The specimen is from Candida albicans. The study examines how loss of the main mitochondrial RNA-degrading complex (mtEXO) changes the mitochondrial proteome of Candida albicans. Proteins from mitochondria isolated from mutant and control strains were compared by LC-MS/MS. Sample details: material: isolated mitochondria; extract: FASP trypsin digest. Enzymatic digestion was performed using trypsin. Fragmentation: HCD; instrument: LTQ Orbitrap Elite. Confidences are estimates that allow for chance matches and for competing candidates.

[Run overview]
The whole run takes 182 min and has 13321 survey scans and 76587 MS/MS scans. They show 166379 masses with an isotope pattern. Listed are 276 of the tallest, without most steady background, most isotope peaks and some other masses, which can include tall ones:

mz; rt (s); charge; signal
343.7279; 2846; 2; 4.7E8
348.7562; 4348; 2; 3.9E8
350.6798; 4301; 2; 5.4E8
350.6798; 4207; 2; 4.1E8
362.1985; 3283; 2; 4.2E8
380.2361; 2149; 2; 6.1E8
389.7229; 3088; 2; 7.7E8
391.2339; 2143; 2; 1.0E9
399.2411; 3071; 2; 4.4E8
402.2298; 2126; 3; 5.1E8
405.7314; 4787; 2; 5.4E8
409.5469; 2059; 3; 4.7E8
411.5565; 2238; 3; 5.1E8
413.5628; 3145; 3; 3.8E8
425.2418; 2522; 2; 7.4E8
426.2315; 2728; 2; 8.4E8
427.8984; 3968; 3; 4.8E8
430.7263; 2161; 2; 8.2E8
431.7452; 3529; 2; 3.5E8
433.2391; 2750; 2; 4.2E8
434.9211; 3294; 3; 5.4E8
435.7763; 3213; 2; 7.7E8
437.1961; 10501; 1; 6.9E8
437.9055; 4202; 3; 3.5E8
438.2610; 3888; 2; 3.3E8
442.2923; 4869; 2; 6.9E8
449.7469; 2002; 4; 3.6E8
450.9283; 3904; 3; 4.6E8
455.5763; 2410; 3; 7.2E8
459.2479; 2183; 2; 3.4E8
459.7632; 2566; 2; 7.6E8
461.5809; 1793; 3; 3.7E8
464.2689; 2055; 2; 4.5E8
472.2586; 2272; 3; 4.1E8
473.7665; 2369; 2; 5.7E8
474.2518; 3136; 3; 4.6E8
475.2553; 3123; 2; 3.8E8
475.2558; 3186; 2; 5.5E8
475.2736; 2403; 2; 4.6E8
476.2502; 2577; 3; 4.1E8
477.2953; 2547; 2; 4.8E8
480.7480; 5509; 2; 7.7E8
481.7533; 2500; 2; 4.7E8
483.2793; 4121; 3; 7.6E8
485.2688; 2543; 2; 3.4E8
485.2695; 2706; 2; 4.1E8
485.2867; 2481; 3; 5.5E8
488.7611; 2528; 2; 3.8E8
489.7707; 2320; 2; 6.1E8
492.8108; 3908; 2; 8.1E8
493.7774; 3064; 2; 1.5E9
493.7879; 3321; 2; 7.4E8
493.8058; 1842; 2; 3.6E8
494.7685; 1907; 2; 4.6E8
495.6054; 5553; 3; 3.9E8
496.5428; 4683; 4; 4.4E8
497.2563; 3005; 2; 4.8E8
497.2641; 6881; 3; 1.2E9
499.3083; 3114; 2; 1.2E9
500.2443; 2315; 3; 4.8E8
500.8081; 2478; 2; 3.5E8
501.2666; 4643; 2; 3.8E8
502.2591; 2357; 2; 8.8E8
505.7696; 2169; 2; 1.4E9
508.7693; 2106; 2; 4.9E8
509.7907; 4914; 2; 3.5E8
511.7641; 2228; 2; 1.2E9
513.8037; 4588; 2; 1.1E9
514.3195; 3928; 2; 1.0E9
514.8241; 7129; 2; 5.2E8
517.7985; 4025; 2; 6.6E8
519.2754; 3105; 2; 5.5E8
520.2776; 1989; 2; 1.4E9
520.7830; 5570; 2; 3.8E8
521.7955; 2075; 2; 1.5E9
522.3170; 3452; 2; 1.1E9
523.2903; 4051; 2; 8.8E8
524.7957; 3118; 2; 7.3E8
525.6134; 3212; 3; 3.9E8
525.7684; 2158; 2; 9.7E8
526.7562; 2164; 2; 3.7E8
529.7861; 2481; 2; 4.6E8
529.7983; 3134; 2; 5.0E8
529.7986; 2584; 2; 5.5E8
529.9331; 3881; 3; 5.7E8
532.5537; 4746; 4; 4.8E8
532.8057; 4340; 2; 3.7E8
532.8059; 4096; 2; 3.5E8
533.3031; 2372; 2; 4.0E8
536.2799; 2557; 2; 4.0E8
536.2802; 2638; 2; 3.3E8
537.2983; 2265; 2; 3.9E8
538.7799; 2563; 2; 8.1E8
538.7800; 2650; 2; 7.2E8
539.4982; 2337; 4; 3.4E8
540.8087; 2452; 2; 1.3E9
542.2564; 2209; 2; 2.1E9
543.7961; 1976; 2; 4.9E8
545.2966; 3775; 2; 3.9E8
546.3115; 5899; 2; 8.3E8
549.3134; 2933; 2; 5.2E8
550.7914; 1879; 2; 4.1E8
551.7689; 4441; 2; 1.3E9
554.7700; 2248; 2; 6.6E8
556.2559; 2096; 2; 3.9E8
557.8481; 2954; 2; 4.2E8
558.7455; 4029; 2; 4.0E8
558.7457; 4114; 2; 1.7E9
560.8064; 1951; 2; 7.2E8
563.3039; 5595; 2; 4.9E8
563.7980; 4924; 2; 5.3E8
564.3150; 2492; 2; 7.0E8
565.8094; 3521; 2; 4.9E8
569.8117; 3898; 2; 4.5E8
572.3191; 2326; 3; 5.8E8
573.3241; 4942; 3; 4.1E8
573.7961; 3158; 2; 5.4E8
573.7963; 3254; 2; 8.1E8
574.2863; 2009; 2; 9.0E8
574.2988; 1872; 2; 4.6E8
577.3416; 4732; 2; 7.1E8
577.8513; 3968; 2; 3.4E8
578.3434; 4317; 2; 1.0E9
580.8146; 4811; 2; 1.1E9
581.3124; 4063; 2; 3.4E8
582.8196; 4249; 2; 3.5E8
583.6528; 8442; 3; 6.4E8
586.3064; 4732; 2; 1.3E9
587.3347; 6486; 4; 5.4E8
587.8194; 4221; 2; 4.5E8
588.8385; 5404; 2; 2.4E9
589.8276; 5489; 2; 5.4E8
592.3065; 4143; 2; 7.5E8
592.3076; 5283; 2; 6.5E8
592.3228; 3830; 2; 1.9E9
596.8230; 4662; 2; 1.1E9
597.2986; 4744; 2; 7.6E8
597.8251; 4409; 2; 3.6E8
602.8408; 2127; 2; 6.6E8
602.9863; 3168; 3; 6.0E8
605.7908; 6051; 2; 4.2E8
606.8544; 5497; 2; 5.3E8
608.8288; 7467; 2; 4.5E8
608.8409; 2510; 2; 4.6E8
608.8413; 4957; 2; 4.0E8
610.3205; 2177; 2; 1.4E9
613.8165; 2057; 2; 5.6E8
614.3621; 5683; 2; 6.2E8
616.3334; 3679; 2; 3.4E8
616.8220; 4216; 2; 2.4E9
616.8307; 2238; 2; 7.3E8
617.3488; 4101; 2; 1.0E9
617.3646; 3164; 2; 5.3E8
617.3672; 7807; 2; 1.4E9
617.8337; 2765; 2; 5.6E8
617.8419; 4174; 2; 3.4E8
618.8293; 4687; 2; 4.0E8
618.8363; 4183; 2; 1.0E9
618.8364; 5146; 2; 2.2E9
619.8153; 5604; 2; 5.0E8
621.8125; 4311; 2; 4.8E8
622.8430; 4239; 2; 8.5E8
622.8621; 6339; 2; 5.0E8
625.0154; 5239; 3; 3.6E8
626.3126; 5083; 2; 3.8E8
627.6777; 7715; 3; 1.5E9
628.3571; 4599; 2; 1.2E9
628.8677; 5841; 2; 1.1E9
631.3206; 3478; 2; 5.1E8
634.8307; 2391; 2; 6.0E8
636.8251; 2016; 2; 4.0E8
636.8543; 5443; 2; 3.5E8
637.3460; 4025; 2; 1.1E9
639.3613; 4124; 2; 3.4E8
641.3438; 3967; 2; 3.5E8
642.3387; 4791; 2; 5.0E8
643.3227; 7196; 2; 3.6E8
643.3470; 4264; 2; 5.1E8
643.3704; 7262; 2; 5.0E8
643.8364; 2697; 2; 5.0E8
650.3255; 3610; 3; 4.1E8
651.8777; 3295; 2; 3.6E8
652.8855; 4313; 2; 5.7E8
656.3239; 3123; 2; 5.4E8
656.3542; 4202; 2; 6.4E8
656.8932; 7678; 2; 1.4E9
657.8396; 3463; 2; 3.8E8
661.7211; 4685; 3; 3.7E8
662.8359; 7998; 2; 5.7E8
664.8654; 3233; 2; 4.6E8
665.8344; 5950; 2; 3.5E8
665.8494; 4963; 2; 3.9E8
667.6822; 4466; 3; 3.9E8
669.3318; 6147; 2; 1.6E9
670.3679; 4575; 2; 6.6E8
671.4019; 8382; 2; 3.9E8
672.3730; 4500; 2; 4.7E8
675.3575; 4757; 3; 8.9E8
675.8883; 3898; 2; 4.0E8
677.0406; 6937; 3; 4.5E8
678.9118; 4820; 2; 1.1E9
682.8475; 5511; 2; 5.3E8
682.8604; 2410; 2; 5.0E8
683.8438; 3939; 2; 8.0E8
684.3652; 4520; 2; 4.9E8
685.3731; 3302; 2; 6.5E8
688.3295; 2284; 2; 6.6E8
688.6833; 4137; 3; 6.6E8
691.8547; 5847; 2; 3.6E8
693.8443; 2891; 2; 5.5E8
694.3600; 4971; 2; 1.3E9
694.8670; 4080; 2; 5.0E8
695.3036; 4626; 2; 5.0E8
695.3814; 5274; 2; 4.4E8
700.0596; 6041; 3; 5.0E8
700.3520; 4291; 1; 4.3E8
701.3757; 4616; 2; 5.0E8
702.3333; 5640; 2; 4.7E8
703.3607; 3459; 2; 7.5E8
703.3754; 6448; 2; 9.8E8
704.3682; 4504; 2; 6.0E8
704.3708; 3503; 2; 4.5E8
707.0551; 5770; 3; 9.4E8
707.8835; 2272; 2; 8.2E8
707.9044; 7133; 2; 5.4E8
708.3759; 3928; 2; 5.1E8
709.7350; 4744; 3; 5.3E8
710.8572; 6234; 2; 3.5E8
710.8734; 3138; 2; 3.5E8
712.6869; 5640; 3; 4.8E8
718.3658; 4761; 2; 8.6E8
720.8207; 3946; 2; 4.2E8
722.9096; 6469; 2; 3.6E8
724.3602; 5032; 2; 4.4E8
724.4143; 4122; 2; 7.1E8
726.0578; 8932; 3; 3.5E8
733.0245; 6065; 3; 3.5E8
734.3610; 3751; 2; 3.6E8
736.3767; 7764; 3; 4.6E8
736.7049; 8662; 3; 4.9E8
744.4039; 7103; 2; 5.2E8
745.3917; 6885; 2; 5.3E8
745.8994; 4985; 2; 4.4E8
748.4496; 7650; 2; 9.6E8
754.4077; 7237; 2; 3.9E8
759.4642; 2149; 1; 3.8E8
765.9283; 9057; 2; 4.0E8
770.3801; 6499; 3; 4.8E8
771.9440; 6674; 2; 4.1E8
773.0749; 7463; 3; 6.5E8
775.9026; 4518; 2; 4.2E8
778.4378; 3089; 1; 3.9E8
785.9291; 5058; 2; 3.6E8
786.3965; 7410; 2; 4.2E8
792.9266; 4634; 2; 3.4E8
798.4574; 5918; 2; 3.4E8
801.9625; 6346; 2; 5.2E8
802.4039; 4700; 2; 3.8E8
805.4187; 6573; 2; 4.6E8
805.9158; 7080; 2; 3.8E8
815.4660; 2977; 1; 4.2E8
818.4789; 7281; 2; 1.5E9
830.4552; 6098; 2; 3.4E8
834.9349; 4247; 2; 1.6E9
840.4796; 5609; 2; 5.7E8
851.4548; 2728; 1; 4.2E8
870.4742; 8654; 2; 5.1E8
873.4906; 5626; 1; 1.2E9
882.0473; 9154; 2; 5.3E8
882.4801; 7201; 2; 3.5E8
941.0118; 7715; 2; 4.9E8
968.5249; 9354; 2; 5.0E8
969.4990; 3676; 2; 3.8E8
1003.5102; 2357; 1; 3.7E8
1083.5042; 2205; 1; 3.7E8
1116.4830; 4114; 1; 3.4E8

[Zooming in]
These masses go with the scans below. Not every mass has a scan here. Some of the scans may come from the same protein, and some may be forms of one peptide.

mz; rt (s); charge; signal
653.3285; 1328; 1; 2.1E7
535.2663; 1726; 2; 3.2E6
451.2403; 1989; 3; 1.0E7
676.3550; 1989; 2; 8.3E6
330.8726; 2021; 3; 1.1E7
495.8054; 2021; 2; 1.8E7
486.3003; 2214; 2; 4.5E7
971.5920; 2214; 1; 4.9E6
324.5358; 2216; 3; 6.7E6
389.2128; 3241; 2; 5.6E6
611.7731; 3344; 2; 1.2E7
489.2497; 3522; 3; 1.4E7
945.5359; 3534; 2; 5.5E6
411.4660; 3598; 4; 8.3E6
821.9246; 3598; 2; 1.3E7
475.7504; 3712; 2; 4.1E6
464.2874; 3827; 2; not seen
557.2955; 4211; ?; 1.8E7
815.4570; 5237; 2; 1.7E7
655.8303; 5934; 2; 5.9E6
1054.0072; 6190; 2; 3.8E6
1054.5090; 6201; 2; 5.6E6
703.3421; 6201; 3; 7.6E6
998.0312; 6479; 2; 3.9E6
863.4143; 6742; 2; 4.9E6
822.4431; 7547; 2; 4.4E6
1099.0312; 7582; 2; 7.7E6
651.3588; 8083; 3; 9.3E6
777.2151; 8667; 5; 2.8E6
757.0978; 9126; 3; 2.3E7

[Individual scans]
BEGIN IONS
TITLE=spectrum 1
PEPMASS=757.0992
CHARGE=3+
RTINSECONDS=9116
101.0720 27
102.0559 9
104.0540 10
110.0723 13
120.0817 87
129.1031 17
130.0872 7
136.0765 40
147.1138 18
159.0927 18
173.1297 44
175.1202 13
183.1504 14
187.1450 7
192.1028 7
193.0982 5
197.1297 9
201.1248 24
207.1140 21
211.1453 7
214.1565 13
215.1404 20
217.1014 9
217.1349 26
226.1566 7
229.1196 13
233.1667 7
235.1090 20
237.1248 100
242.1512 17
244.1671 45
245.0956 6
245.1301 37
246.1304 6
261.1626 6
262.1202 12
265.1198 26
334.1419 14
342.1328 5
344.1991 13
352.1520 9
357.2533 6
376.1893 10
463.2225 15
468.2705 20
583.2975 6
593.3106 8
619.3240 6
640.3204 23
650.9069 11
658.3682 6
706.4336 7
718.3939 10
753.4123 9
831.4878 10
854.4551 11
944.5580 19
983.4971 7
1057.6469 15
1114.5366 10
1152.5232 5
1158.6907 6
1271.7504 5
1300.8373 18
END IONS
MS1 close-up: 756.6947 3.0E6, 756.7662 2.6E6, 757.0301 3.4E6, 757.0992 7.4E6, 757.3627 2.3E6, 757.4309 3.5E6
Candidate: TYSFLDIQPIAEAHVLIIPK isolated at M+1 (confidence 0.85)
From: Adenosine 5'-monophosphoramidase HNT1 (HNT1, Q59WG0)
Peak annotations: 147.1138 is y1+ | 244.1671 is y2+ | 357.2533 is y3+ | 650.9069 is y12++ | 265.1198 is b2+ | 352.1520 is b3+ | 129.1031 is y1-H2O+ | 130.0872 is y1-NH3+ | 226.1566 is y2-H2O+ | 334.1419 is b3-H2O+ | 237.1248 is a2+ | 376.1893 is int(FLD) | 463.2225 is int(SFLD) | 619.3240 is int(PIAEAH) | 101.0720 is imm Q | 102.0559 is imm E | 110.0723 is imm H | 120.0817 is imm F | 136.0765 is imm Y

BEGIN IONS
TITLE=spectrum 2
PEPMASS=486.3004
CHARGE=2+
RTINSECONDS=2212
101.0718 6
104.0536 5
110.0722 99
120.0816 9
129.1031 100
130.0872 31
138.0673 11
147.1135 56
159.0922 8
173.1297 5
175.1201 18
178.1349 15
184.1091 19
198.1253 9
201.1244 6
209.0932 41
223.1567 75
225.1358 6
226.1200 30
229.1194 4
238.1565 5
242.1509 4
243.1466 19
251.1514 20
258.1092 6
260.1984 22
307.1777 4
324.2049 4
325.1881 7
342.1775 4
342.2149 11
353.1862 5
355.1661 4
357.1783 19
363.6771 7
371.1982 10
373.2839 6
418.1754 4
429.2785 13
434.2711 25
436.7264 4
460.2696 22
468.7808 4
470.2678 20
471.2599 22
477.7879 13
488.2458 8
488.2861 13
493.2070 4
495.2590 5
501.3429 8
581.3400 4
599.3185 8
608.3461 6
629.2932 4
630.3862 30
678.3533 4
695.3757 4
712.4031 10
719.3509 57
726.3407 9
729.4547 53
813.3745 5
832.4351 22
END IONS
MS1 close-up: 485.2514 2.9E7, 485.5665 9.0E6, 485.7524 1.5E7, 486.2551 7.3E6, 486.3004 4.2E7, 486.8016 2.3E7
Candidate: NKVEQLIK (confidence 0.99)
From: Dithiol glutaredoxin (TTR1, Q5ABB1)
Peak annotations: 147.1135 is y1+ | 260.1984 is y2+ | 373.2839 is y3+ | 501.3429 is y4+ | 630.3862 is y5+ | 729.4547 is y6+ | 429.2785 is y7++ | 243.1466 is b2+ | 342.2149 is b3+ | 471.2599 is b4+ | 599.3185 is b5+ | 712.4031 is b6+ | 129.1031 is y1-H2O+ | 130.0872 is y1-NH3+ | 225.1358 is b2-H2O+ | 226.1200 is b2-NH3+ | 324.2049 is b3-H2O+ | 325.1881 is b3-NH3+ | 695.3757 is b6-NH3+ | 477.7879 is precursor-NH3++ | 357.1783 is int(VEQ) | 101.0718 is imm Q

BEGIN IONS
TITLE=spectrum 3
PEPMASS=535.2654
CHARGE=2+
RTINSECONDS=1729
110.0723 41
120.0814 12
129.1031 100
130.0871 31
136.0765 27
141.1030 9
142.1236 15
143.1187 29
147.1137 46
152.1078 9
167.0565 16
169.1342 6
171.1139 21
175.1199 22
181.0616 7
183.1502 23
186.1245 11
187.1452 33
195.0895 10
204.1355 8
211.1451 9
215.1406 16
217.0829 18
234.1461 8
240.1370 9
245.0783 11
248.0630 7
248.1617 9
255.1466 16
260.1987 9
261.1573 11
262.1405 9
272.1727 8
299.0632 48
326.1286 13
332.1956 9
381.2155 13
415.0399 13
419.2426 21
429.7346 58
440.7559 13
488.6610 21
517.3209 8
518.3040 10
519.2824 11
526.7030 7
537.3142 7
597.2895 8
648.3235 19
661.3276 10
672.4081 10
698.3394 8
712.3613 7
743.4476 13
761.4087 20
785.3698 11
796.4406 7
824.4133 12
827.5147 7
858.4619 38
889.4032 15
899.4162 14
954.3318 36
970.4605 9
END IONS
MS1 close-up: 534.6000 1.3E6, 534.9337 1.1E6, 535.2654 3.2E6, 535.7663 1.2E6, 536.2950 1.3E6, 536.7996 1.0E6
Candidate: VANSTTDFSK (confidence 0.99)
From: Diacylglycerol kinase (CAALFM_C200790CA, Q5AD22)
Peak annotations: 147.1137 is y1+ | 234.1461 is y2+ | 381.2155 is y3+ | 597.2895 is y5+ | 698.3394 is y6+ | 785.3698 is y7+ | 899.4162 is y8+ | 970.4605 is y9+ | 171.1139 is b2+ | 129.1031 is y1-H2O+ | 130.0871 is y1-NH3+ | 143.1187 is a2+ | 120.0814 is imm F

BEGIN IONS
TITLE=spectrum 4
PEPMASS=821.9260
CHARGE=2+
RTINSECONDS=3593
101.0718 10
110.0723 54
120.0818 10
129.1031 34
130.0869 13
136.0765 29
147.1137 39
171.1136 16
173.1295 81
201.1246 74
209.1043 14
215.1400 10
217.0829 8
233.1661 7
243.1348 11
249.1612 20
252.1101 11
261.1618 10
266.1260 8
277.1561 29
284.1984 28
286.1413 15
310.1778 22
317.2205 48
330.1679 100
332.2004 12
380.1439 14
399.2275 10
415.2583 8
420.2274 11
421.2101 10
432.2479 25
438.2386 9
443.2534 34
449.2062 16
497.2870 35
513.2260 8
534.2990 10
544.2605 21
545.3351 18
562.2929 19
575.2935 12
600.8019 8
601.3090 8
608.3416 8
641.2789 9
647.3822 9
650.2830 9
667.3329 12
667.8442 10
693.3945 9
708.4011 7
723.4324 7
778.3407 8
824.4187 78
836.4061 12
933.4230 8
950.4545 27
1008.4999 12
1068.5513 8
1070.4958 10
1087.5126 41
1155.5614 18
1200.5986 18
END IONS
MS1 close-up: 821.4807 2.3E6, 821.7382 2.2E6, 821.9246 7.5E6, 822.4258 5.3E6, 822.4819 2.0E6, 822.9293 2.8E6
Candidate: SIEIIHNFNHQYK (confidence 0.99)
From: Outer spore wall assembly protein SHE10 (CAALFM_CR05030WA, A0A1D8PSW7)
Peak annotations: 147.1137 is y1+ | 310.1778 is y2+ | 438.2386 is y3+ | 575.2935 is y4+ | 836.4061 is y6+ | 950.4545 is y7+ | 1087.5126 is y8+ | 544.2605 is y8++ | 1200.5986 is y9+ | 600.8019 is y9++ | 201.1246 is b2+ | 330.1679 is b3+ | 443.2534 is b4+ | 693.3945 is b6+ | 1068.5513 is b9+ | 667.3329 is b11++ | 129.1031 is y1-H2O+ | 130.0869 is y1-NH3+ | 420.2274 is y3-H2O+ | 421.2101 is y3-NH3+ | 933.4230 is y7-NH3+ | 1070.4958 is y8-NH3+ | 173.1295 is a2+ | 415.2583 is a4+ | 215.1400 is int(IE-CO) | 243.1348 is int(IE) | 252.1101 is int(HN) | 266.1260 is int(HQ) | 513.2260 is int(HNFN) | 101.0718 is imm Q | 110.0723 is imm H | 120.0818 is imm F | 136.0765 is imm Y | 601.3090 is y9++ iso1

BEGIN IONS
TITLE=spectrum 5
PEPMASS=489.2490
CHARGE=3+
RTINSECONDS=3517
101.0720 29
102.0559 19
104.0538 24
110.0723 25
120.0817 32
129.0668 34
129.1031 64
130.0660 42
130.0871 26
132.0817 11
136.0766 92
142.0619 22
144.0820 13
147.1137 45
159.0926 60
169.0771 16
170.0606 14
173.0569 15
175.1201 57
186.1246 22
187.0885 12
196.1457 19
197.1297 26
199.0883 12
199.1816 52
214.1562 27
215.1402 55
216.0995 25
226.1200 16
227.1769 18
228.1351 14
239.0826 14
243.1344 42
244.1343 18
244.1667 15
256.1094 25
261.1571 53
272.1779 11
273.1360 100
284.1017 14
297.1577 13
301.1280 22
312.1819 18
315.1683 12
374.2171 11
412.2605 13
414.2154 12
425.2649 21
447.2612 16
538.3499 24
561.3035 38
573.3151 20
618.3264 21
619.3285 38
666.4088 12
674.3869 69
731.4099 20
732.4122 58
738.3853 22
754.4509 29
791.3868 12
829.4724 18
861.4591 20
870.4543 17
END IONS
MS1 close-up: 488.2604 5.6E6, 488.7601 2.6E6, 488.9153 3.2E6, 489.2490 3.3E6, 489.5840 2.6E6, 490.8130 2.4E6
Candidate: TNYEQYQLIHR isolated at M+1 (confidence 0.98)
From: Outer spore wall assembly protein SHE10 (CAALFM_CR05030WA, A0A1D8PSW7)
Peak annotations: 175.1201 is y1+ | 312.1819 is y2+ | 425.2649 is y3+ | 538.3499 is y4+ | 666.4088 is y5+ | 829.4724 is y6+ | 216.0995 is b2+ | 101.0720 is imm Q | 102.0559 is imm E | 110.0723 is imm H | 136.0766 is imm Y

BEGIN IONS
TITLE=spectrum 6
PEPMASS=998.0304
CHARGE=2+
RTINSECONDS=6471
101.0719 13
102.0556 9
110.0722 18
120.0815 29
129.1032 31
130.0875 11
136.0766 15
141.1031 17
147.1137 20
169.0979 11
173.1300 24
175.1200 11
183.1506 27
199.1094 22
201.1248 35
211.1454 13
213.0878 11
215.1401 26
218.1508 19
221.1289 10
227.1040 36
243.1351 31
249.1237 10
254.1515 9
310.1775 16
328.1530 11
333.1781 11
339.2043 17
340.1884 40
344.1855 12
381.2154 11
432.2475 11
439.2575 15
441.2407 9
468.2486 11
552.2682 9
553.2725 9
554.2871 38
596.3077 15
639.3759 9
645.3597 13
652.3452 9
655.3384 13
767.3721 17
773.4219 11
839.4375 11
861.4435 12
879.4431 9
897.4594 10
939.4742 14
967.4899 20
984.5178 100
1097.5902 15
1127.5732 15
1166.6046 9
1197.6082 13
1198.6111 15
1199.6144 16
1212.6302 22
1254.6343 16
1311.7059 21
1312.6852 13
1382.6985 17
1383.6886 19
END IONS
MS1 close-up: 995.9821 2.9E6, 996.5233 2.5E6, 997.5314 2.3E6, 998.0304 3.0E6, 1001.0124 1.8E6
Candidate: IETPELVDIPNGAGGVVDAK isolated at M+1 (confidence 0.99)
From: Outer spore wall assembly protein SHE10 (CAALFM_CR05030WA, A0A1D8PSW7)
Peak annotations: 147.1137 is y1+ | 218.1508 is y2+ | 333.1781 is y3+ | 432.2475 is y4+ | 645.3597 is y7+ | 773.4219 is y9+ | 984.5178 is y11+ | 1097.5902 is y12+ | 1212.6302 is y13+ | 1311.7059 is y14+ | 243.1351 is b2+ | 344.1855 is b3+ | 441.2407 is b4+ | 897.4594 is b8+ | 129.1032 is y1-H2O+ | 130.0875 is y1-NH3+ | 201.1248 is y2-NH3+ | 967.4899 is y11-NH3+ | 552.2682 is b5-H2O+ | 879.4431 is b8-H2O+ | 215.1401 is a2+ | 328.1530 is int(ETP) | 340.1884 is int(PEL) | 439.2575 is int(PELV) | 554.2871 is int(PELVD) | 102.0556 is imm E | 553.2725 is b5-H2O+ iso1

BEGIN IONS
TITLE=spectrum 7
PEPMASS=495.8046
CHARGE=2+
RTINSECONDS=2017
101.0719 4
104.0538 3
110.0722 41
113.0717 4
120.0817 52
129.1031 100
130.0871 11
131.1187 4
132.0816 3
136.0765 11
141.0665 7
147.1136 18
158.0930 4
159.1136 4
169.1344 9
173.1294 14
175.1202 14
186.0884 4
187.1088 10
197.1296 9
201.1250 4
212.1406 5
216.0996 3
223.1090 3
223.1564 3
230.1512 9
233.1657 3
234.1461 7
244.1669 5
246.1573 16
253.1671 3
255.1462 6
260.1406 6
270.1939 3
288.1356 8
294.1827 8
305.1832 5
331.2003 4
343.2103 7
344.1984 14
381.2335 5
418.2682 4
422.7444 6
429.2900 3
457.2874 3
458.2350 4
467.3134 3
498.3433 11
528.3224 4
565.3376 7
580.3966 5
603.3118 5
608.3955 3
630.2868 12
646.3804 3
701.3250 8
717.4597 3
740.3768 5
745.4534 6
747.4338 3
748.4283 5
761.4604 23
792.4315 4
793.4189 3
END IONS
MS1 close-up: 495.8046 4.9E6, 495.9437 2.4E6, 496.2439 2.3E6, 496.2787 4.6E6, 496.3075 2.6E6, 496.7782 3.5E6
Candidate: TKPVFIASK (confidence 0.99)
From: Dithiol glutaredoxin (TTR1, Q5ABB1)
Peak annotations: 147.1136 is y1+ | 234.1461 is y2+ | 305.1832 is y3+ | 418.2682 is y4+ | 565.3376 is y5+ | 761.4604 is y7+ | 381.2335 is y7++ | 230.1512 is b2+ | 129.1031 is y1-H2O+ | 130.0871 is y1-NH3+ | 201.1250 is y4-NH3++ | 212.1406 is b2-H2O+ | 344.1984 is int(PVF) | 528.3224 is int(PVFIA) | 120.0817 is imm F
Likely interfering peptide: RIPQIHHIEDAR/3 at m/z 495.61, with 175.1202 is y1+ | 246.1573 is y2+ | 270.1939 is b2+ | 603.3118 is y5+ | 608.3955 is b5+ | 740.3768 is y6+ | 745.4534 is b6+

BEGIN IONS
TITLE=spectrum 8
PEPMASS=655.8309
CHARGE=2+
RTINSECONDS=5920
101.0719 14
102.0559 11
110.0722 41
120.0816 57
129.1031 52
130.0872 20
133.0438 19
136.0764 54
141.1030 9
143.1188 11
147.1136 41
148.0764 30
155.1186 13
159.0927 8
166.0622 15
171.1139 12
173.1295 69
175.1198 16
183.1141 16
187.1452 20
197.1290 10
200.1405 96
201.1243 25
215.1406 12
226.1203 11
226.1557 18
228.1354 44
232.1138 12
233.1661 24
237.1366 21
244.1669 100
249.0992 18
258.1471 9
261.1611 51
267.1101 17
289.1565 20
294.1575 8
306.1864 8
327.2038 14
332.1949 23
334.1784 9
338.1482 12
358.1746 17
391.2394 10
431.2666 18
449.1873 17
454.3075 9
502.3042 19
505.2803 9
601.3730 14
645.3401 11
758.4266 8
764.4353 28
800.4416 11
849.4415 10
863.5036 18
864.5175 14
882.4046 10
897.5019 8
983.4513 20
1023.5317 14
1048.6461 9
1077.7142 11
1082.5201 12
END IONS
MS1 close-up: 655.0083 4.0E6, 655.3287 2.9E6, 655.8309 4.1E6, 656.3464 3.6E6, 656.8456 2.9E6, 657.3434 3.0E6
Candidate: NLVTFDDFNPK isolated at M+1 (confidence 0.98)
From: Outer spore wall assembly protein SHE10 (CAALFM_CR05030WA, A0A1D8PSW7)
Peak annotations: 147.1136 is y1+ | 244.1669 is y2+ | 505.2803 is y4+ | 882.4046 is y7+ | 983.4513 is y8+ | 1082.5201 is y9+ | 228.1354 is b2+ | 327.2038 is b3+ | 129.1031 is y1-H2O+ | 130.0872 is y1-NH3+ | 226.1557 is y2-H2O+ | 200.1405 is a2+ | 120.0816 is imm F

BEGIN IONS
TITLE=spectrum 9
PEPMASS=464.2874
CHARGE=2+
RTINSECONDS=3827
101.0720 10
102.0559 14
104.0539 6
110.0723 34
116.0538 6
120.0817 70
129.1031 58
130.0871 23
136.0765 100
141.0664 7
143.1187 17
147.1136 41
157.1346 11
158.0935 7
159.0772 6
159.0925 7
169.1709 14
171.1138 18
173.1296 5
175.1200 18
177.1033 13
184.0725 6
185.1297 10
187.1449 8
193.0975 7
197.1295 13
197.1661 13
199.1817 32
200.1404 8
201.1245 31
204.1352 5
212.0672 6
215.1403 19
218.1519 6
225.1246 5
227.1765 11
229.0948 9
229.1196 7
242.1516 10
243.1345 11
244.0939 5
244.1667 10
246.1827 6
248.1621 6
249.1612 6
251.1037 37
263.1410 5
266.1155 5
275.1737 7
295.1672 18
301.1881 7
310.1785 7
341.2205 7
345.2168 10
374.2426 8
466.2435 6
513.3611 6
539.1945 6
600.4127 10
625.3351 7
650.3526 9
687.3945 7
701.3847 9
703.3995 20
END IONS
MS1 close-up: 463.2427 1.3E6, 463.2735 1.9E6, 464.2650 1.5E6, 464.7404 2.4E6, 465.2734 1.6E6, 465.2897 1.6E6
Candidate: NNVLQIVK (confidence 0.90)
From: Outer spore wall assembly protein SHE10 (CAALFM_CR05030WA, A0A1D8PSW7)
Peak annotations: 147.1136 is y1+ | 246.1827 is y2+ | 244.1667 is y4++ | 600.4127 is y5+ | 229.0948 is b2+ | 129.1031 is y1-H2O+ | 130.0871 is y1-NH3+ | 212.0672 is b2-NH3+ | 101.0720 is imm Q

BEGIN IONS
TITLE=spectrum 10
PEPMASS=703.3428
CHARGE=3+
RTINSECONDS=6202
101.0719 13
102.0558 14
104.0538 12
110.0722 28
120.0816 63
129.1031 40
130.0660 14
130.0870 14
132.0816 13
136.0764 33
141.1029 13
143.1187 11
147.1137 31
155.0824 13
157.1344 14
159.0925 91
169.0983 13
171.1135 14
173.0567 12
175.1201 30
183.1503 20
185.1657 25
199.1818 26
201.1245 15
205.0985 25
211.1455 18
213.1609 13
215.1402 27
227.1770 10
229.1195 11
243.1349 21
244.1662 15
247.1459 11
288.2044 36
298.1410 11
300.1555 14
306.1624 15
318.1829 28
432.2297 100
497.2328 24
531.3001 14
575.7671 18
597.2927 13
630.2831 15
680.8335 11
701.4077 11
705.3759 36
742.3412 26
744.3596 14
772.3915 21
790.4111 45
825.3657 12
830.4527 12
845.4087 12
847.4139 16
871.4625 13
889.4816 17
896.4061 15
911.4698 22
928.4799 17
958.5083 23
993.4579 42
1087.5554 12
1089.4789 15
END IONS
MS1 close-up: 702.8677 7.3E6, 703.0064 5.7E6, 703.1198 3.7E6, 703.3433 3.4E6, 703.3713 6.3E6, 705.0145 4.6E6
Candidate: KDEATGLGVGWPAEATDFDK isolated at M+1 (confidence 0.90)
From: Adenosine 5'-monophosphoramidase HNT1 (HNT1, Q59WG0)
Peak annotations: 147.1137 is y1+ | 825.3657 is y7+ | 896.4061 is y8+ | 993.4579 is y9+ | 497.2328 is y9++ | 772.3915 is b8+ | 871.4625 is b9+ | 928.4799 is b10+ | 129.1031 is y1-H2O+ | 130.0870 is y1-NH3+ | 744.3596 is y14-H2O++ | 298.1410 is int(PAE) | 102.0558 is imm E | 120.0816 is imm F | 159.0925 is imm W

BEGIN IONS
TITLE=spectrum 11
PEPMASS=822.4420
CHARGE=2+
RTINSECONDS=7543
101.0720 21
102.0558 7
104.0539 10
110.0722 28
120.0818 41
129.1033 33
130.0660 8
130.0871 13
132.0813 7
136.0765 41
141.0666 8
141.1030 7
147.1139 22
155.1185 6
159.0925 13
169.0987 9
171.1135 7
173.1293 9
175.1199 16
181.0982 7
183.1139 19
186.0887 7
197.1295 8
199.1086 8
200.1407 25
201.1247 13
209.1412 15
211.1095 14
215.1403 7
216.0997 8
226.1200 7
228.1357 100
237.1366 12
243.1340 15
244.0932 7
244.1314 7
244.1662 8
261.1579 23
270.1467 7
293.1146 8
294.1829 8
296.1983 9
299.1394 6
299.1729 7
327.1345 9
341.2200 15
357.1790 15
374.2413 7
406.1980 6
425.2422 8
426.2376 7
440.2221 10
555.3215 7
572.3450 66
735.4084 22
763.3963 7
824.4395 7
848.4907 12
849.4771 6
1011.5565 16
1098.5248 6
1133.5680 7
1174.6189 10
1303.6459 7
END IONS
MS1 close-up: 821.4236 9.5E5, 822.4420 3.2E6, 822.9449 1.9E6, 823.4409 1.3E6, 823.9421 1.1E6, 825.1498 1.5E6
Candidate: INLEYYLYPTINK (confidence 0.99)
From: Outer spore wall assembly protein SHE10 (CAALFM_CR05030WA, A0A1D8PSW7)
Peak annotations: 147.1139 is y1+ | 261.1579 is y2+ | 374.2413 is y3+ | 572.3450 is y5+ | 735.4084 is y6+ | 848.4907 is y7+ | 1011.5565 is y8+ | 1174.6189 is y9+ | 228.1357 is b2+ | 341.2200 is b3+ | 129.1033 is y1-H2O+ | 130.0871 is y1-NH3+ | 244.1314 is y2-NH3+ | 555.3215 is y5-NH3+ | 211.1095 is b2-NH3+ | 200.1407 is a2+ | 171.1135 is int(PT-CO) | 181.0982 is int(PT-H2O) | 197.1295 is int(TI-H2O) | 199.1086 is int(PT) | 215.1403 is int(TI) | 243.1340 is int(LE) | 293.1146 is int(EY) | 299.1394 is int(YY-CO) | 327.1345 is int(YY) | 357.1790 is int(NLE) | 406.1980 is int(LEY) | 426.2376 is int(PTIN) | 440.2221 is int(YYL) | 102.0558 is imm E | 136.0765 is imm Y

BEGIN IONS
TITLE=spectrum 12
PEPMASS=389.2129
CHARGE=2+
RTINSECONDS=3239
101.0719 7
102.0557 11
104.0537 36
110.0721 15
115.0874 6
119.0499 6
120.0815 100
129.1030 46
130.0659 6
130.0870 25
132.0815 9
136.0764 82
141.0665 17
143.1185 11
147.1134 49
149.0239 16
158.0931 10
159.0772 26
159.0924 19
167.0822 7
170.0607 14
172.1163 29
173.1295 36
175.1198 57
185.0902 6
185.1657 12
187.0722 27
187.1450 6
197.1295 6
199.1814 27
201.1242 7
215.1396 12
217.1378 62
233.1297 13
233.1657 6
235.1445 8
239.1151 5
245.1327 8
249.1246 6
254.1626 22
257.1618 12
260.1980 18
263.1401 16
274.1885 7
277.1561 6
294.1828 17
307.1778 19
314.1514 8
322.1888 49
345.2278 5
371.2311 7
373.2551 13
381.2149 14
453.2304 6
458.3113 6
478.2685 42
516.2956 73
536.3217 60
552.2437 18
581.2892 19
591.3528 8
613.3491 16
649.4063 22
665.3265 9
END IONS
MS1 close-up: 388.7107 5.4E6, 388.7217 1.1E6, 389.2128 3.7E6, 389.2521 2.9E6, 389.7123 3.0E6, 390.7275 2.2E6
Candidate: GEIPSFK (confidence 0.98)
From: Adenosine 5'-monophosphoramidase HNT1 (HNT1, Q59WG0)
Peak annotations: 147.1134 is y1+ | 294.1828 is y2+ | 381.2149 is y3+ | 478.2685 is y4+ | 591.3528 is y5+ | 187.0722 is b2+ | 129.1030 is y1-H2O+ | 130.0870 is y1-NH3+ | 277.1561 is y2-NH3+ | 159.0772 is a2+ | 102.0557 is imm E | 120.0815 is imm F

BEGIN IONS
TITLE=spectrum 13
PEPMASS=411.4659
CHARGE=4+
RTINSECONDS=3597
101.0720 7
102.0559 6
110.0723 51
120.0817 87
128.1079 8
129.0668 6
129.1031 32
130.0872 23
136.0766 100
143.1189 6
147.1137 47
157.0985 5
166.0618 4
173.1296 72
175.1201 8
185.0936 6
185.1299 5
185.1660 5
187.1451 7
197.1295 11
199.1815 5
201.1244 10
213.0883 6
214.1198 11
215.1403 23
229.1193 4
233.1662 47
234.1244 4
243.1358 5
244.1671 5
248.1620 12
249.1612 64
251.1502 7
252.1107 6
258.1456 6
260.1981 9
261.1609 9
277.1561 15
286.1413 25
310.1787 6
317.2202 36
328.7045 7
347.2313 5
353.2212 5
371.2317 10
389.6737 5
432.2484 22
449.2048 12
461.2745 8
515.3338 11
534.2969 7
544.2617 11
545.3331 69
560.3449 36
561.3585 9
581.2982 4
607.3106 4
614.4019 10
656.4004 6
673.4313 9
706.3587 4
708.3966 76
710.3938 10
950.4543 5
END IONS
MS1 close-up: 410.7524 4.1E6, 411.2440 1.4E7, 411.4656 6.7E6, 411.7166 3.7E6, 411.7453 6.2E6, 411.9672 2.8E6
Same neutral mass as scan 4, in a different charge state and at about the same time. Shared peaks include scan 4's b2+, y1+, y2+, y7+ and y8++.
Candidate: SIEIIHNFNHQYK (confidence 0.90)
From: Outer spore wall assembly protein SHE10 (CAALFM_CR05030WA, A0A1D8PSW7)
Peak annotations: 147.1137 is y1+ | 310.1787 is y2+ | 950.4543 is y7+ | 544.2617 is y8++ | 201.1244 is b2+ | 129.1031 is y1-H2O+ | 130.0872 is y1-NH3+ | 173.1296 is a2+ | 101.0720 is imm Q | 102.0559 is imm E | 110.0723 is imm H | 120.0817 is imm F | 136.0766 is imm Y

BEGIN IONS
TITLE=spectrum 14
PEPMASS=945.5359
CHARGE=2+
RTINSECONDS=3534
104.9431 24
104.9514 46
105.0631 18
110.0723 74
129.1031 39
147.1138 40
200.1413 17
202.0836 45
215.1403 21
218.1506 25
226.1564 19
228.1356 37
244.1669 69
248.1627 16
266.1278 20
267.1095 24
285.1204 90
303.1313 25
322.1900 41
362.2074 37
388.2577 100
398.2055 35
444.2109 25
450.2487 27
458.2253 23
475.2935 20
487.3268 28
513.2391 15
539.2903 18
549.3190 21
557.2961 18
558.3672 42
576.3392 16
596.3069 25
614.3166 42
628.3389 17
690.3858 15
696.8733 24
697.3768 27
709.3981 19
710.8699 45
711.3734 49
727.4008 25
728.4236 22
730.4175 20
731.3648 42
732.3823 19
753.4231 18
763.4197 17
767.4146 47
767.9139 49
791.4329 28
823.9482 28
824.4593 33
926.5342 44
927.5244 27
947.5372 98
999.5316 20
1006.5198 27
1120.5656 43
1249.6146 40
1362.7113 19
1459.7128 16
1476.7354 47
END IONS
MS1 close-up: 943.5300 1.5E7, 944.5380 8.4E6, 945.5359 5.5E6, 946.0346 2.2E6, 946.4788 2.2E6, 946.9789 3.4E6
Candidate: IAHQVVDHVHFHLIPK (confidence 0.99)
From: Adenosine 5'-monophosphoramidase HNT1 (HNT1, Q59WG0)
Peak annotations: 147.1138 is y1+ | 244.1669 is y2+ | 322.1900 is b3+ | 450.2487 is b4+ | 549.3190 is b5+ | 763.4197 is b7+ | 710.8699 is b12++ | 767.4146 is b13++ | 823.9482 is b14++ | 129.1031 is y1-H2O+ | 226.1564 is y2-H2O+ | 110.0723 is imm H | 711.3734 is b12++ iso1 | 767.9139 is b13++ iso1
Likely interfering peptide: NSTINLENSQTNTLNTK/2 at m/z 946.48, with 202.0836 is b2+ | 248.1627 is y2+ | 303.1313 is b3+ | 362.2074 is y3+ | 475.2935 is y4+ | 576.3392 is y5+ | 690.3858 is y6+ | 791.4329 is y7+ | 1006.5198 is y9+ | 1120.5656 is y10+ | 1249.6146 is y11+ | 1476.7354 is y13+

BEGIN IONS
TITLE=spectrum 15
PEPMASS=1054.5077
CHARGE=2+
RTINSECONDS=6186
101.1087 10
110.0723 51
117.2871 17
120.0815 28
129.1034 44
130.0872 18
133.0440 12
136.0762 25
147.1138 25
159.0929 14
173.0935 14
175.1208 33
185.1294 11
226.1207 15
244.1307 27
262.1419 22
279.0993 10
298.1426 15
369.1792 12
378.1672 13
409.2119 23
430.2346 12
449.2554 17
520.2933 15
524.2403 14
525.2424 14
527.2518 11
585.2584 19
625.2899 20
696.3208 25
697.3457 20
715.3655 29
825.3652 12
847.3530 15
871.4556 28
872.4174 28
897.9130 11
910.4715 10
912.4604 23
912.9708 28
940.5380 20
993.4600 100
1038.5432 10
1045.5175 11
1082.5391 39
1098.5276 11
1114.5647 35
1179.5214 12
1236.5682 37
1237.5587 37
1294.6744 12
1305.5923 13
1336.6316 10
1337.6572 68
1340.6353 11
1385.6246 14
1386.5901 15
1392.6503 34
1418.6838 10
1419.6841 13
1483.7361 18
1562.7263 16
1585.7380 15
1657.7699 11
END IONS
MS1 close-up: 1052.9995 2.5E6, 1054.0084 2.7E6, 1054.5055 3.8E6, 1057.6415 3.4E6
Candidate: KDEATGLGVGWPAEATDFDK isolated at M+1 (confidence 0.99)
From: Adenosine 5'-monophosphoramidase HNT1 (HNT1, Q59WG0)
Peak annotations: 147.1138 is y1+ | 262.1419 is y2+ | 409.2119 is y3+ | 524.2403 is y4+ | 625.2899 is y5+ | 696.3208 is y6+ | 825.3652 is y7+ | 993.4600 is y9+ | 1179.5214 is y10+ | 1236.5682 is y11+ | 1392.6503 is y13+ | 244.1307 is b2+ | 715.3655 is b7+ | 871.4556 is b9+ | 1114.5647 is b11+ | 129.1034 is y1-H2O+ | 130.0872 is y1-NH3+ | 226.1207 is b2-H2O+ | 527.2518 is b5-H2O+ | 585.2584 is b6-NH3+ | 697.3457 is b7-H2O+ | 910.4715 is b10-H2O+ | 101.1087 is a1+ | 173.0935 is int(AT) | 298.1426 is int(PAE) | 369.1792 is int(PAEA) | 120.0815 is imm F | 159.0929 is imm W | 525.2424 is y4+ iso1

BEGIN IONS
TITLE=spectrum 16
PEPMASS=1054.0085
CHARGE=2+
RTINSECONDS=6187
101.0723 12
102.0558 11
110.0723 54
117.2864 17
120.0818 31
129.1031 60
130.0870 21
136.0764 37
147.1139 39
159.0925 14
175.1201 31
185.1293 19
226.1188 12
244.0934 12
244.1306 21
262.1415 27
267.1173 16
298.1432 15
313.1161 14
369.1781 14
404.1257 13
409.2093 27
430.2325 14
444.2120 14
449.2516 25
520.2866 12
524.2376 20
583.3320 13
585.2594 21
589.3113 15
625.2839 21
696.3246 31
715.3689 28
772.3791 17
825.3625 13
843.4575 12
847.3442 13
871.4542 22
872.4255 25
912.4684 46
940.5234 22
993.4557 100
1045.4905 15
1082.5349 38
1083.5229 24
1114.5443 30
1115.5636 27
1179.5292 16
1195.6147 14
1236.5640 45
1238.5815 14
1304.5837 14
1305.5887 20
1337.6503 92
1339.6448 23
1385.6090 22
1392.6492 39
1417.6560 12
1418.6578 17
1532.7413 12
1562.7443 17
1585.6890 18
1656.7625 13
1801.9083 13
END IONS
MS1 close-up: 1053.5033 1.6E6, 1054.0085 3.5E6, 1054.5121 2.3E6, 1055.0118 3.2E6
Candidate: KDEATGLGVGWPAEATDFDK (confidence 0.99)
From: Adenosine 5'-monophosphoramidase HNT1 (HNT1, Q59WG0)
Peak annotations: 147.1139 is y1+ | 262.1415 is y2+ | 409.2093 is y3+ | 524.2376 is y4+ | 625.2839 is y5+ | 696.3246 is y6+ | 825.3625 is y7+ | 993.4557 is y9+ | 1179.5292 is y10+ | 1236.5640 is y11+ | 1392.6492 is y13+ | 1562.7443 is y15+ | 244.1306 is b2+ | 444.2120 is b4+ | 715.3689 is b7+ | 772.3791 is b8+ | 871.4542 is b9+ | 1114.5443 is b11+ | 129.1031 is y1-H2O+ | 130.0870 is y1-NH3+ | 226.1188 is b2-H2O+ | 585.2594 is b6-NH3+ | 843.4575 is a9+ | 1045.4905 is precursor-NH3++ | 298.1432 is int(PAE) | 369.1781 is int(PAEA) | 102.0558 is imm E | 120.0818 is imm F | 159.0925 is imm W

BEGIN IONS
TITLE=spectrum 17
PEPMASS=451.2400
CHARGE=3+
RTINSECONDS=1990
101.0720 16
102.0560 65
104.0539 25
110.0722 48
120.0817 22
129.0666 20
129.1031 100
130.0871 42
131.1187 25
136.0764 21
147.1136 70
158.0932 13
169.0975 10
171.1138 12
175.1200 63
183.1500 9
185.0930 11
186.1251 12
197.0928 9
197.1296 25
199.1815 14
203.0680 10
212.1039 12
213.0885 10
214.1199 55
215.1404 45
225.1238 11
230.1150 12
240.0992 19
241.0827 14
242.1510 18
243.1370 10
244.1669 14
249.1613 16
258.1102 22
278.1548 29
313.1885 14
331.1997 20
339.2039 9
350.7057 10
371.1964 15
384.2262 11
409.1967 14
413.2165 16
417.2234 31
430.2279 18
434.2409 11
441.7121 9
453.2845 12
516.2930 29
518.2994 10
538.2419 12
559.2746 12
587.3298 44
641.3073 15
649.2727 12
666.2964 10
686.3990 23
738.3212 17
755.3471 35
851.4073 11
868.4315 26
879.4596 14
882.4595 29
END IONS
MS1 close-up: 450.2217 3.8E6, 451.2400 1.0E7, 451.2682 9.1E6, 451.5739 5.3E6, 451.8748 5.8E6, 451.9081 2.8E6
Candidate: IQEILNNNHEK (confidence 0.99)
From: Outer spore wall assembly protein SHE10 (CAALFM_CR05030WA, A0A1D8PSW7)
Peak annotations: 147.1136 is y1+ | 413.2165 is y3+ | 641.3073 is y5+ | 755.3471 is y6+ | 868.4315 is y7+ | 242.1510 is b2+ | 371.1964 is b3+ | 129.1031 is y1-H2O+ | 130.0871 is y1-NH3+ | 738.3212 is y6-NH3+ | 851.4073 is y7-NH3+ | 225.1238 is b2-NH3+ | 101.0720 is imm Q | 102.0560 is imm E | 110.0722 is imm H

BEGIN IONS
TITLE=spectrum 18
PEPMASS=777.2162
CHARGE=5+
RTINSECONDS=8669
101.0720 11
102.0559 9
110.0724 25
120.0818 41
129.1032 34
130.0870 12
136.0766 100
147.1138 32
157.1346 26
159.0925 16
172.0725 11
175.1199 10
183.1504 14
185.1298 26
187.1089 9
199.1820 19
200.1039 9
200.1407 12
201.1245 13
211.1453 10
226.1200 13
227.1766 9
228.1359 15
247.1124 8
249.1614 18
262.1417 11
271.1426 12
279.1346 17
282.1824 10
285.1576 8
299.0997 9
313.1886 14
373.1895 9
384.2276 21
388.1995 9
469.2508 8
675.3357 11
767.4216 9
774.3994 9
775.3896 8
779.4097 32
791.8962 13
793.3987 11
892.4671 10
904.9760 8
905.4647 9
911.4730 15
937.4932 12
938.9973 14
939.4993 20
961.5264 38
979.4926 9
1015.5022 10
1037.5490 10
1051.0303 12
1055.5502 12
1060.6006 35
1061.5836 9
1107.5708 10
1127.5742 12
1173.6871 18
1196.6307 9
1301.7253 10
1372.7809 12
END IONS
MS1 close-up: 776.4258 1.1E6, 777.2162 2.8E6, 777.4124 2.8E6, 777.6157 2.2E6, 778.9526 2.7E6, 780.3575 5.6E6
Candidate: YIKPQFYPIYQAHINPVLINLDESLHVGENIDK isolated at M+1 (confidence 0.85)
From: Outer spore wall assembly protein SHE10 (CAALFM_CR05030WA, A0A1D8PSW7)
Peak annotations: 147.1138 is y1+ | 262.1417 is y2+ | 675.3357 is y6+ | 774.3994 is y7+ | 911.4730 is y8+ | 791.8962 is y14++ | 904.9760 is y16++ | 1037.5490 is b8+ | 938.9973 is b15++ | 129.1032 is y1-H2O+ | 130.0870 is y1-NH3+ | 249.1614 is a2+ | 373.1895 is int(PQF) | 101.0720 is imm Q | 102.0559 is imm E | 110.0724 is imm H | 120.0818 is imm F | 136.0766 is imm Y | 939.4993 is b15++ iso1

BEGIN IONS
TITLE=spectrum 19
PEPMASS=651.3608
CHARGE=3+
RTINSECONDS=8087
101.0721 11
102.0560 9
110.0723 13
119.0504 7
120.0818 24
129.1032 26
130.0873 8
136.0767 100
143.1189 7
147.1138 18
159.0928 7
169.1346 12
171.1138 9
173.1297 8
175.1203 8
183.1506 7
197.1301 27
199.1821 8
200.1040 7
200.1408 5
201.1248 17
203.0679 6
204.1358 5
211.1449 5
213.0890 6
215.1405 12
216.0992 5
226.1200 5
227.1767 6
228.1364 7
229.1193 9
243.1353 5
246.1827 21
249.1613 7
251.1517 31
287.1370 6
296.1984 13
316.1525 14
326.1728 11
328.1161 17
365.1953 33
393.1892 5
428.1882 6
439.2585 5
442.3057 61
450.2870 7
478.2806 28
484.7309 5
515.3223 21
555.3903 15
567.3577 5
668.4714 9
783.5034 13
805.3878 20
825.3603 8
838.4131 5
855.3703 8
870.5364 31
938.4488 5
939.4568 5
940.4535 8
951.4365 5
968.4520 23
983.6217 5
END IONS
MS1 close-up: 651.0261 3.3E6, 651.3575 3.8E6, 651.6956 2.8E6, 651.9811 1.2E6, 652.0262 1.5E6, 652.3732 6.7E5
Candidate: LHNIPDDYLSDILPVVK isolated at M+1 (confidence 0.99)
From: Adenosine 5'-monophosphoramidase HNT1 (HNT1, Q59WG0)
Peak annotations: 147.1138 is y1+ | 246.1827 is y2+ | 173.1297 is y3++ | 442.3057 is y4+ | 555.3903 is y5+ | 668.4714 is y6+ | 783.5034 is y7+ | 870.5364 is y8+ | 983.6217 is y9+ | 251.1517 is b2+ | 365.1953 is b3+ | 478.2806 is b4+ | 805.3878 is b7+ | 968.4520 is b8+ | 484.7309 is b8++ | 129.1032 is y1-H2O+ | 130.0873 is y1-NH3+ | 450.2870 is a4+ | 940.4535 is a8+ | 169.1346 is int(PV-CO) | 183.1506 is int(IP-CO) | 197.1301 is int(PV) | 199.1821 is int(IL-CO) | 200.1408 is int(NI-CO) | 201.1248 is int(LS) | 203.0679 is int(SD) | 211.1449 is int(IP) | 213.0890 is int(PD) | 227.1767 is int(IL) | 228.1364 is int(NI) | 229.1193 is int(DI) | 296.1984 is int(PVV) | 316.1525 is int(LSD) | 326.1728 is int(IPD) | 328.1161 is int(PDD) | 439.2585 is int(DILP) | 110.0723 is imm H | 136.0767 is imm Y

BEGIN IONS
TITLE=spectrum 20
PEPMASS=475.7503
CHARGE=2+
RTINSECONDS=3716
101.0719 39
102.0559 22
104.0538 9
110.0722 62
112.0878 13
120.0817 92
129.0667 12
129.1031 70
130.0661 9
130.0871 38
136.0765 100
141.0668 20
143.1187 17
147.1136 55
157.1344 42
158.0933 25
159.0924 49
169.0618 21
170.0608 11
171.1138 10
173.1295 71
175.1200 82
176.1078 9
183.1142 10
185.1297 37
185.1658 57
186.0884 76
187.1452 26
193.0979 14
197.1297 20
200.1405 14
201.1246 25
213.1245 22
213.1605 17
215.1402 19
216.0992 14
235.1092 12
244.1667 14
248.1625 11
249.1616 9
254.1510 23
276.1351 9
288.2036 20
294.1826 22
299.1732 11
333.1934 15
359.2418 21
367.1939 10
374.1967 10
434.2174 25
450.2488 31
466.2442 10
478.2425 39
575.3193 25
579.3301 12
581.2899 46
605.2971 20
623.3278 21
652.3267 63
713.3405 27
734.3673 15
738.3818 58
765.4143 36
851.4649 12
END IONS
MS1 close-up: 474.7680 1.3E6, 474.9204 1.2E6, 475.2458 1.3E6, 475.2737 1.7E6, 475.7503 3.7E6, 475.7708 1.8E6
Candidate: ANIAFQMR (confidence 0.99)
From: Outer spore wall assembly protein SHE10 (CAALFM_CR05030WA, A0A1D8PSW7)
Peak annotations: 175.1200 is y1+ | 434.2174 is y3+ | 581.2899 is y4+ | 652.3267 is y5+ | 765.4143 is y6+ | 186.0884 is b2+ | 299.1732 is b3+ | 169.0618 is b2-NH3+ | 158.0933 is a2+ | 101.0719 is imm Q | 104.0538 is imm M | 112.0878 is imm R-NH3 | 120.0817 is imm F
Likely interfering peptide: VLYTDALR/2 at m/z 475.77, with 213.1605 is b2+ | 288.2036 is y2+ | 359.2418 is y3+ | 575.3193 is y5+ | 738.3818 is y6+ | 851.4649 is y7+

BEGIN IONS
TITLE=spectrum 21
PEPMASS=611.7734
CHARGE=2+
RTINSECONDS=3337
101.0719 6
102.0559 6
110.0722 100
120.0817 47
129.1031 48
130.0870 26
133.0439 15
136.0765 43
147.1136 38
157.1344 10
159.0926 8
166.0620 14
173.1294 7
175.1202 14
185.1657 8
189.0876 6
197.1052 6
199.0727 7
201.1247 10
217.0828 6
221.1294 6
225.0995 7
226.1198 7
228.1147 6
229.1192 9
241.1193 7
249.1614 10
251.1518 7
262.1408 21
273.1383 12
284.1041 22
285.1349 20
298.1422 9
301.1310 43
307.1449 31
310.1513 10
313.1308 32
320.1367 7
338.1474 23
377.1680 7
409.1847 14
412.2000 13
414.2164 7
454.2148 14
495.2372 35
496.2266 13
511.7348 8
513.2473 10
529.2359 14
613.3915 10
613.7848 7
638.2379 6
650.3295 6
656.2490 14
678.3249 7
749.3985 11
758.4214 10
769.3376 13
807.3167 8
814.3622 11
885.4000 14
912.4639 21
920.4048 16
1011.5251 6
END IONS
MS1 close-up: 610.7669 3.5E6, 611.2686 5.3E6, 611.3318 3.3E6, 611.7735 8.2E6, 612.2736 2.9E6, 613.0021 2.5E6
Candidate: (ac)-ASHASC(cam)IFC(cam)K (confidence 0.99)
From: Adenosine 5'-monophosphoramidase HNT1 (HNT1, Q59WG0)
Peak annotations: 147.1136 is y1+ | 307.1449 is y2+ | 454.2148 is y3+ | 814.3622 is y6+ | 885.4000 is y7+ | 511.7348 is y8++ | 338.1474 is b3+ | 409.1847 is b4+ | 656.2490 is b6+ | 769.3376 is b7+ | 129.1031 is y1-H2O+ | 130.0870 is y1-NH3+ | 320.1367 is b3-H2O+ | 638.2379 is b6-H2O+ | 310.1513 is a3+ | 110.0722 is imm H | 120.0817 is imm F | 133.0439 is imm C(cam)
Likely interfering peptide: YHLDEWDDK/2 at m/z 610.77, with 262.1408 is y2+ | 301.1310 is b2+ | 377.1680 is y3+ | 414.2164 is b3+ | 807.3167 is y6+ | 920.4048 is y7+

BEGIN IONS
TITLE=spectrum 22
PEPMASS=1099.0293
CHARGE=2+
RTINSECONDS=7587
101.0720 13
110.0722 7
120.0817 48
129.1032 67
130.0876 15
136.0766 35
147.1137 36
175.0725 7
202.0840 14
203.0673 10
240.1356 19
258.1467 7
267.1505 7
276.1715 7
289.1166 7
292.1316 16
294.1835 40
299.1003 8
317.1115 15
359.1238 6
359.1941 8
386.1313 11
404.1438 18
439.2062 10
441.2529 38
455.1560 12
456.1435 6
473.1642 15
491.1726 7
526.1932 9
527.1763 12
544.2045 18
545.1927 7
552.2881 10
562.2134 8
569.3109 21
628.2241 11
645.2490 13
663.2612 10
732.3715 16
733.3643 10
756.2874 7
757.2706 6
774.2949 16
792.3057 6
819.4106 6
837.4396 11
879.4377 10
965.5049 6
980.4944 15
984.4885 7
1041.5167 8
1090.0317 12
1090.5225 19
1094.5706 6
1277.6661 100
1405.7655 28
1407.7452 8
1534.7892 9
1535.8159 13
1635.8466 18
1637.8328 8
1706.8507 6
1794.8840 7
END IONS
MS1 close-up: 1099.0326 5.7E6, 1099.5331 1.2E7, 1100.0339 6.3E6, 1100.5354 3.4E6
Candidate: DSNSSATEKPSLTFYQFFK (confidence 0.99)
From: Diacylglycerol kinase (CAALFM_C200790CA, Q5AD22)
Peak annotations: 147.1137 is y1+ | 294.1835 is y2+ | 441.2529 is y3+ | 569.3109 is y4+ | 732.3715 is y5+ | 879.4377 is y6+ | 980.4944 is y7+ | 1277.6661 is y10+ | 1405.7655 is y11+ | 1534.7892 is y12+ | 1635.8466 is y13+ | 1041.5167 is y18++ | 203.0673 is b2+ | 317.1115 is b3+ | 404.1438 is b4+ | 491.1726 is b5+ | 562.2134 is b6+ | 663.2612 is b7+ | 792.3057 is b8+ | 129.1032 is y1-H2O+ | 130.0876 is y1-NH3+ | 276.1715 is y2-H2O+ | 552.2881 is y4-NH3+ | 299.1003 is b3-H2O+ | 386.1313 is b4-H2O+ | 473.1642 is b5-H2O+ | 544.2045 is b6-H2O+ | 545.1927 is b6-NH3+ | 645.2490 is b7-H2O+ | 774.2949 is b8-H2O+ | 175.0725 is a2+ | 289.1166 is a3+ | 1090.0317 is precursor-H2O++ | 1090.5225 is precursor-NH3++ | 202.0840 is int(SN) | 240.1356 is int(EK-H2O) | 258.1467 is int(EK) | 292.1316 is int(YQ) | 359.1941 is int(TEK) | 101.0720 is imm Q | 120.0817 is imm F | 136.0766 is imm Y

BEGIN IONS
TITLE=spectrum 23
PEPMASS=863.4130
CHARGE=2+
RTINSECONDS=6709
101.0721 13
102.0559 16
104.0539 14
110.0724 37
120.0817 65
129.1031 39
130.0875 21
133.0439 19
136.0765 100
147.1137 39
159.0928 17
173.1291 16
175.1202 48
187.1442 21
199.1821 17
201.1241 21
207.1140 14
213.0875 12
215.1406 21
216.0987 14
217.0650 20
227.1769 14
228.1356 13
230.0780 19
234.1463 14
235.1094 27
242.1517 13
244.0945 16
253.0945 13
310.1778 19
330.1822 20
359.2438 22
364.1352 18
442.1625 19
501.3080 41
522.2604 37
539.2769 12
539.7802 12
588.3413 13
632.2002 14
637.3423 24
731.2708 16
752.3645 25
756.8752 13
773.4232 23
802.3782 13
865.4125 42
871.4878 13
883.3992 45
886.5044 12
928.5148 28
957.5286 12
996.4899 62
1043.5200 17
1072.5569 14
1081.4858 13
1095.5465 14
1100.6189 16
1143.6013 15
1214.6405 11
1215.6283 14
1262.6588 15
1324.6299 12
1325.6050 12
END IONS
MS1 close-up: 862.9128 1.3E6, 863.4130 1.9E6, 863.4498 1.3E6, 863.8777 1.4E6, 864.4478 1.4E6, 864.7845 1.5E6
Candidate: unassigned

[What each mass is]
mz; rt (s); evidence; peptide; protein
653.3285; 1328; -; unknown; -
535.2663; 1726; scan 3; VANSTTDFSK; Diacylglycerol kinase (Q5AD22)
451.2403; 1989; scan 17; IQEILNNNHEK; Outer spore wall assembly protein SHE10 (A0A1D8PSW7)
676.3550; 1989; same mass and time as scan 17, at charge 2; IQEILNNNHEK; Outer spore wall assembly protein SHE10 (A0A1D8PSW7)
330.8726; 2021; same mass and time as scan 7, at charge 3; TKPVFIASK; TTR1
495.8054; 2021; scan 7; TKPVFIASK; TTR1
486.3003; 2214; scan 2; NKVEQLIK; TTR1
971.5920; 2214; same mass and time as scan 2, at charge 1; NKVEQLIK; TTR1
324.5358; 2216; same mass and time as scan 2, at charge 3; NKVEQLIK; TTR1
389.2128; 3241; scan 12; GEIPSFK; HNT1
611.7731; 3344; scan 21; (ac)-ASHASC(cam)IFC(cam)K; HNT1
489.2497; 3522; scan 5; TNYEQYQLIHR isolated at M+1; Outer spore wall assembly protein SHE10 (A0A1D8PSW7)
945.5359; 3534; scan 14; IAHQVVDHVHFHLIPK; HNT1
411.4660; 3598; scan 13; SIEIIHNFNHQYK; Outer spore wall assembly protein SHE10 (A0A1D8PSW7)
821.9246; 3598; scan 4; SIEIIHNFNHQYK; Outer spore wall assembly protein SHE10 (A0A1D8PSW7)
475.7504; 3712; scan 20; ANIAFQMR; Outer spore wall assembly protein SHE10 (A0A1D8PSW7)
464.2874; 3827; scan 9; NNVLQIVK; Outer spore wall assembly protein SHE10 (A0A1D8PSW7)
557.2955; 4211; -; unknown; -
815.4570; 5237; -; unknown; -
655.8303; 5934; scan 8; NLVTFDDFNPK isolated at M+1; Outer spore wall assembly protein SHE10 (A0A1D8PSW7)
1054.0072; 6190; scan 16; KDEATGLGVGWPAEATDFDK; HNT1
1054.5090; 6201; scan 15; KDEATGLGVGWPAEATDFDK isolated at M+1; HNT1
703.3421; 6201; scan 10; KDEATGLGVGWPAEATDFDK isolated at M+1; HNT1
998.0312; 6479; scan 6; IETPELVDIPNGAGGVVDAK isolated at M+1; Outer spore wall assembly protein SHE10 (A0A1D8PSW7)
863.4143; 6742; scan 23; unknown; -
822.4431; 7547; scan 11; INLEYYLYPTINK; Outer spore wall assembly protein SHE10 (A0A1D8PSW7)
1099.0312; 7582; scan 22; DSNSSATEKPSLTFYQFFK; Diacylglycerol kinase (Q5AD22)
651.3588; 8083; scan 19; LHNIPDDYLSDILPVVK isolated at M+1; HNT1
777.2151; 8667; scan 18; YIKPQFYPIYQAHINPVLINLDESLHVGENIDK isolated at M+1; Outer spore wall assembly protein SHE10 (A0A1D8PSW7)
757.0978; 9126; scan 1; TYSFLDIQPIAEAHVLIIPK isolated at M+1; HNT1

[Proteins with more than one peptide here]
- Scans 1, 10, 12, 14, 15, 16, 19 and 21: 6 peptides of Adenosine 5'-monophosphoramidase HNT1 (HNT1, Q59WG0). These scans cover residues 2-11, 15-21, 28-47, 53-69 and 97-132 of its 152 residues.
- Scans 2 and 7: 2 peptides of Dithiol glutaredoxin (TTR1, Q5ABB1). These scans cover residues 23-39 of its 119 residues.
- Scans 3 and 22: 2 peptides of Diacylglycerol kinase (CAALFM_C200790CA, Q5AD22). These scans cover residues 97-125 of its 345 residues.
- Scans 4, 5, 6, 8, 9, 11, 13, 17, 18 and 20: 9 peptides of Outer spore wall assembly protein SHE10 (CAALFM_CR05030WA, A0A1D8PSW7). These scans cover residues 51-96, 147-159, 210-220, 224-231, 484-494, 540-550, 674-681 and 715-734 of its 970 residues.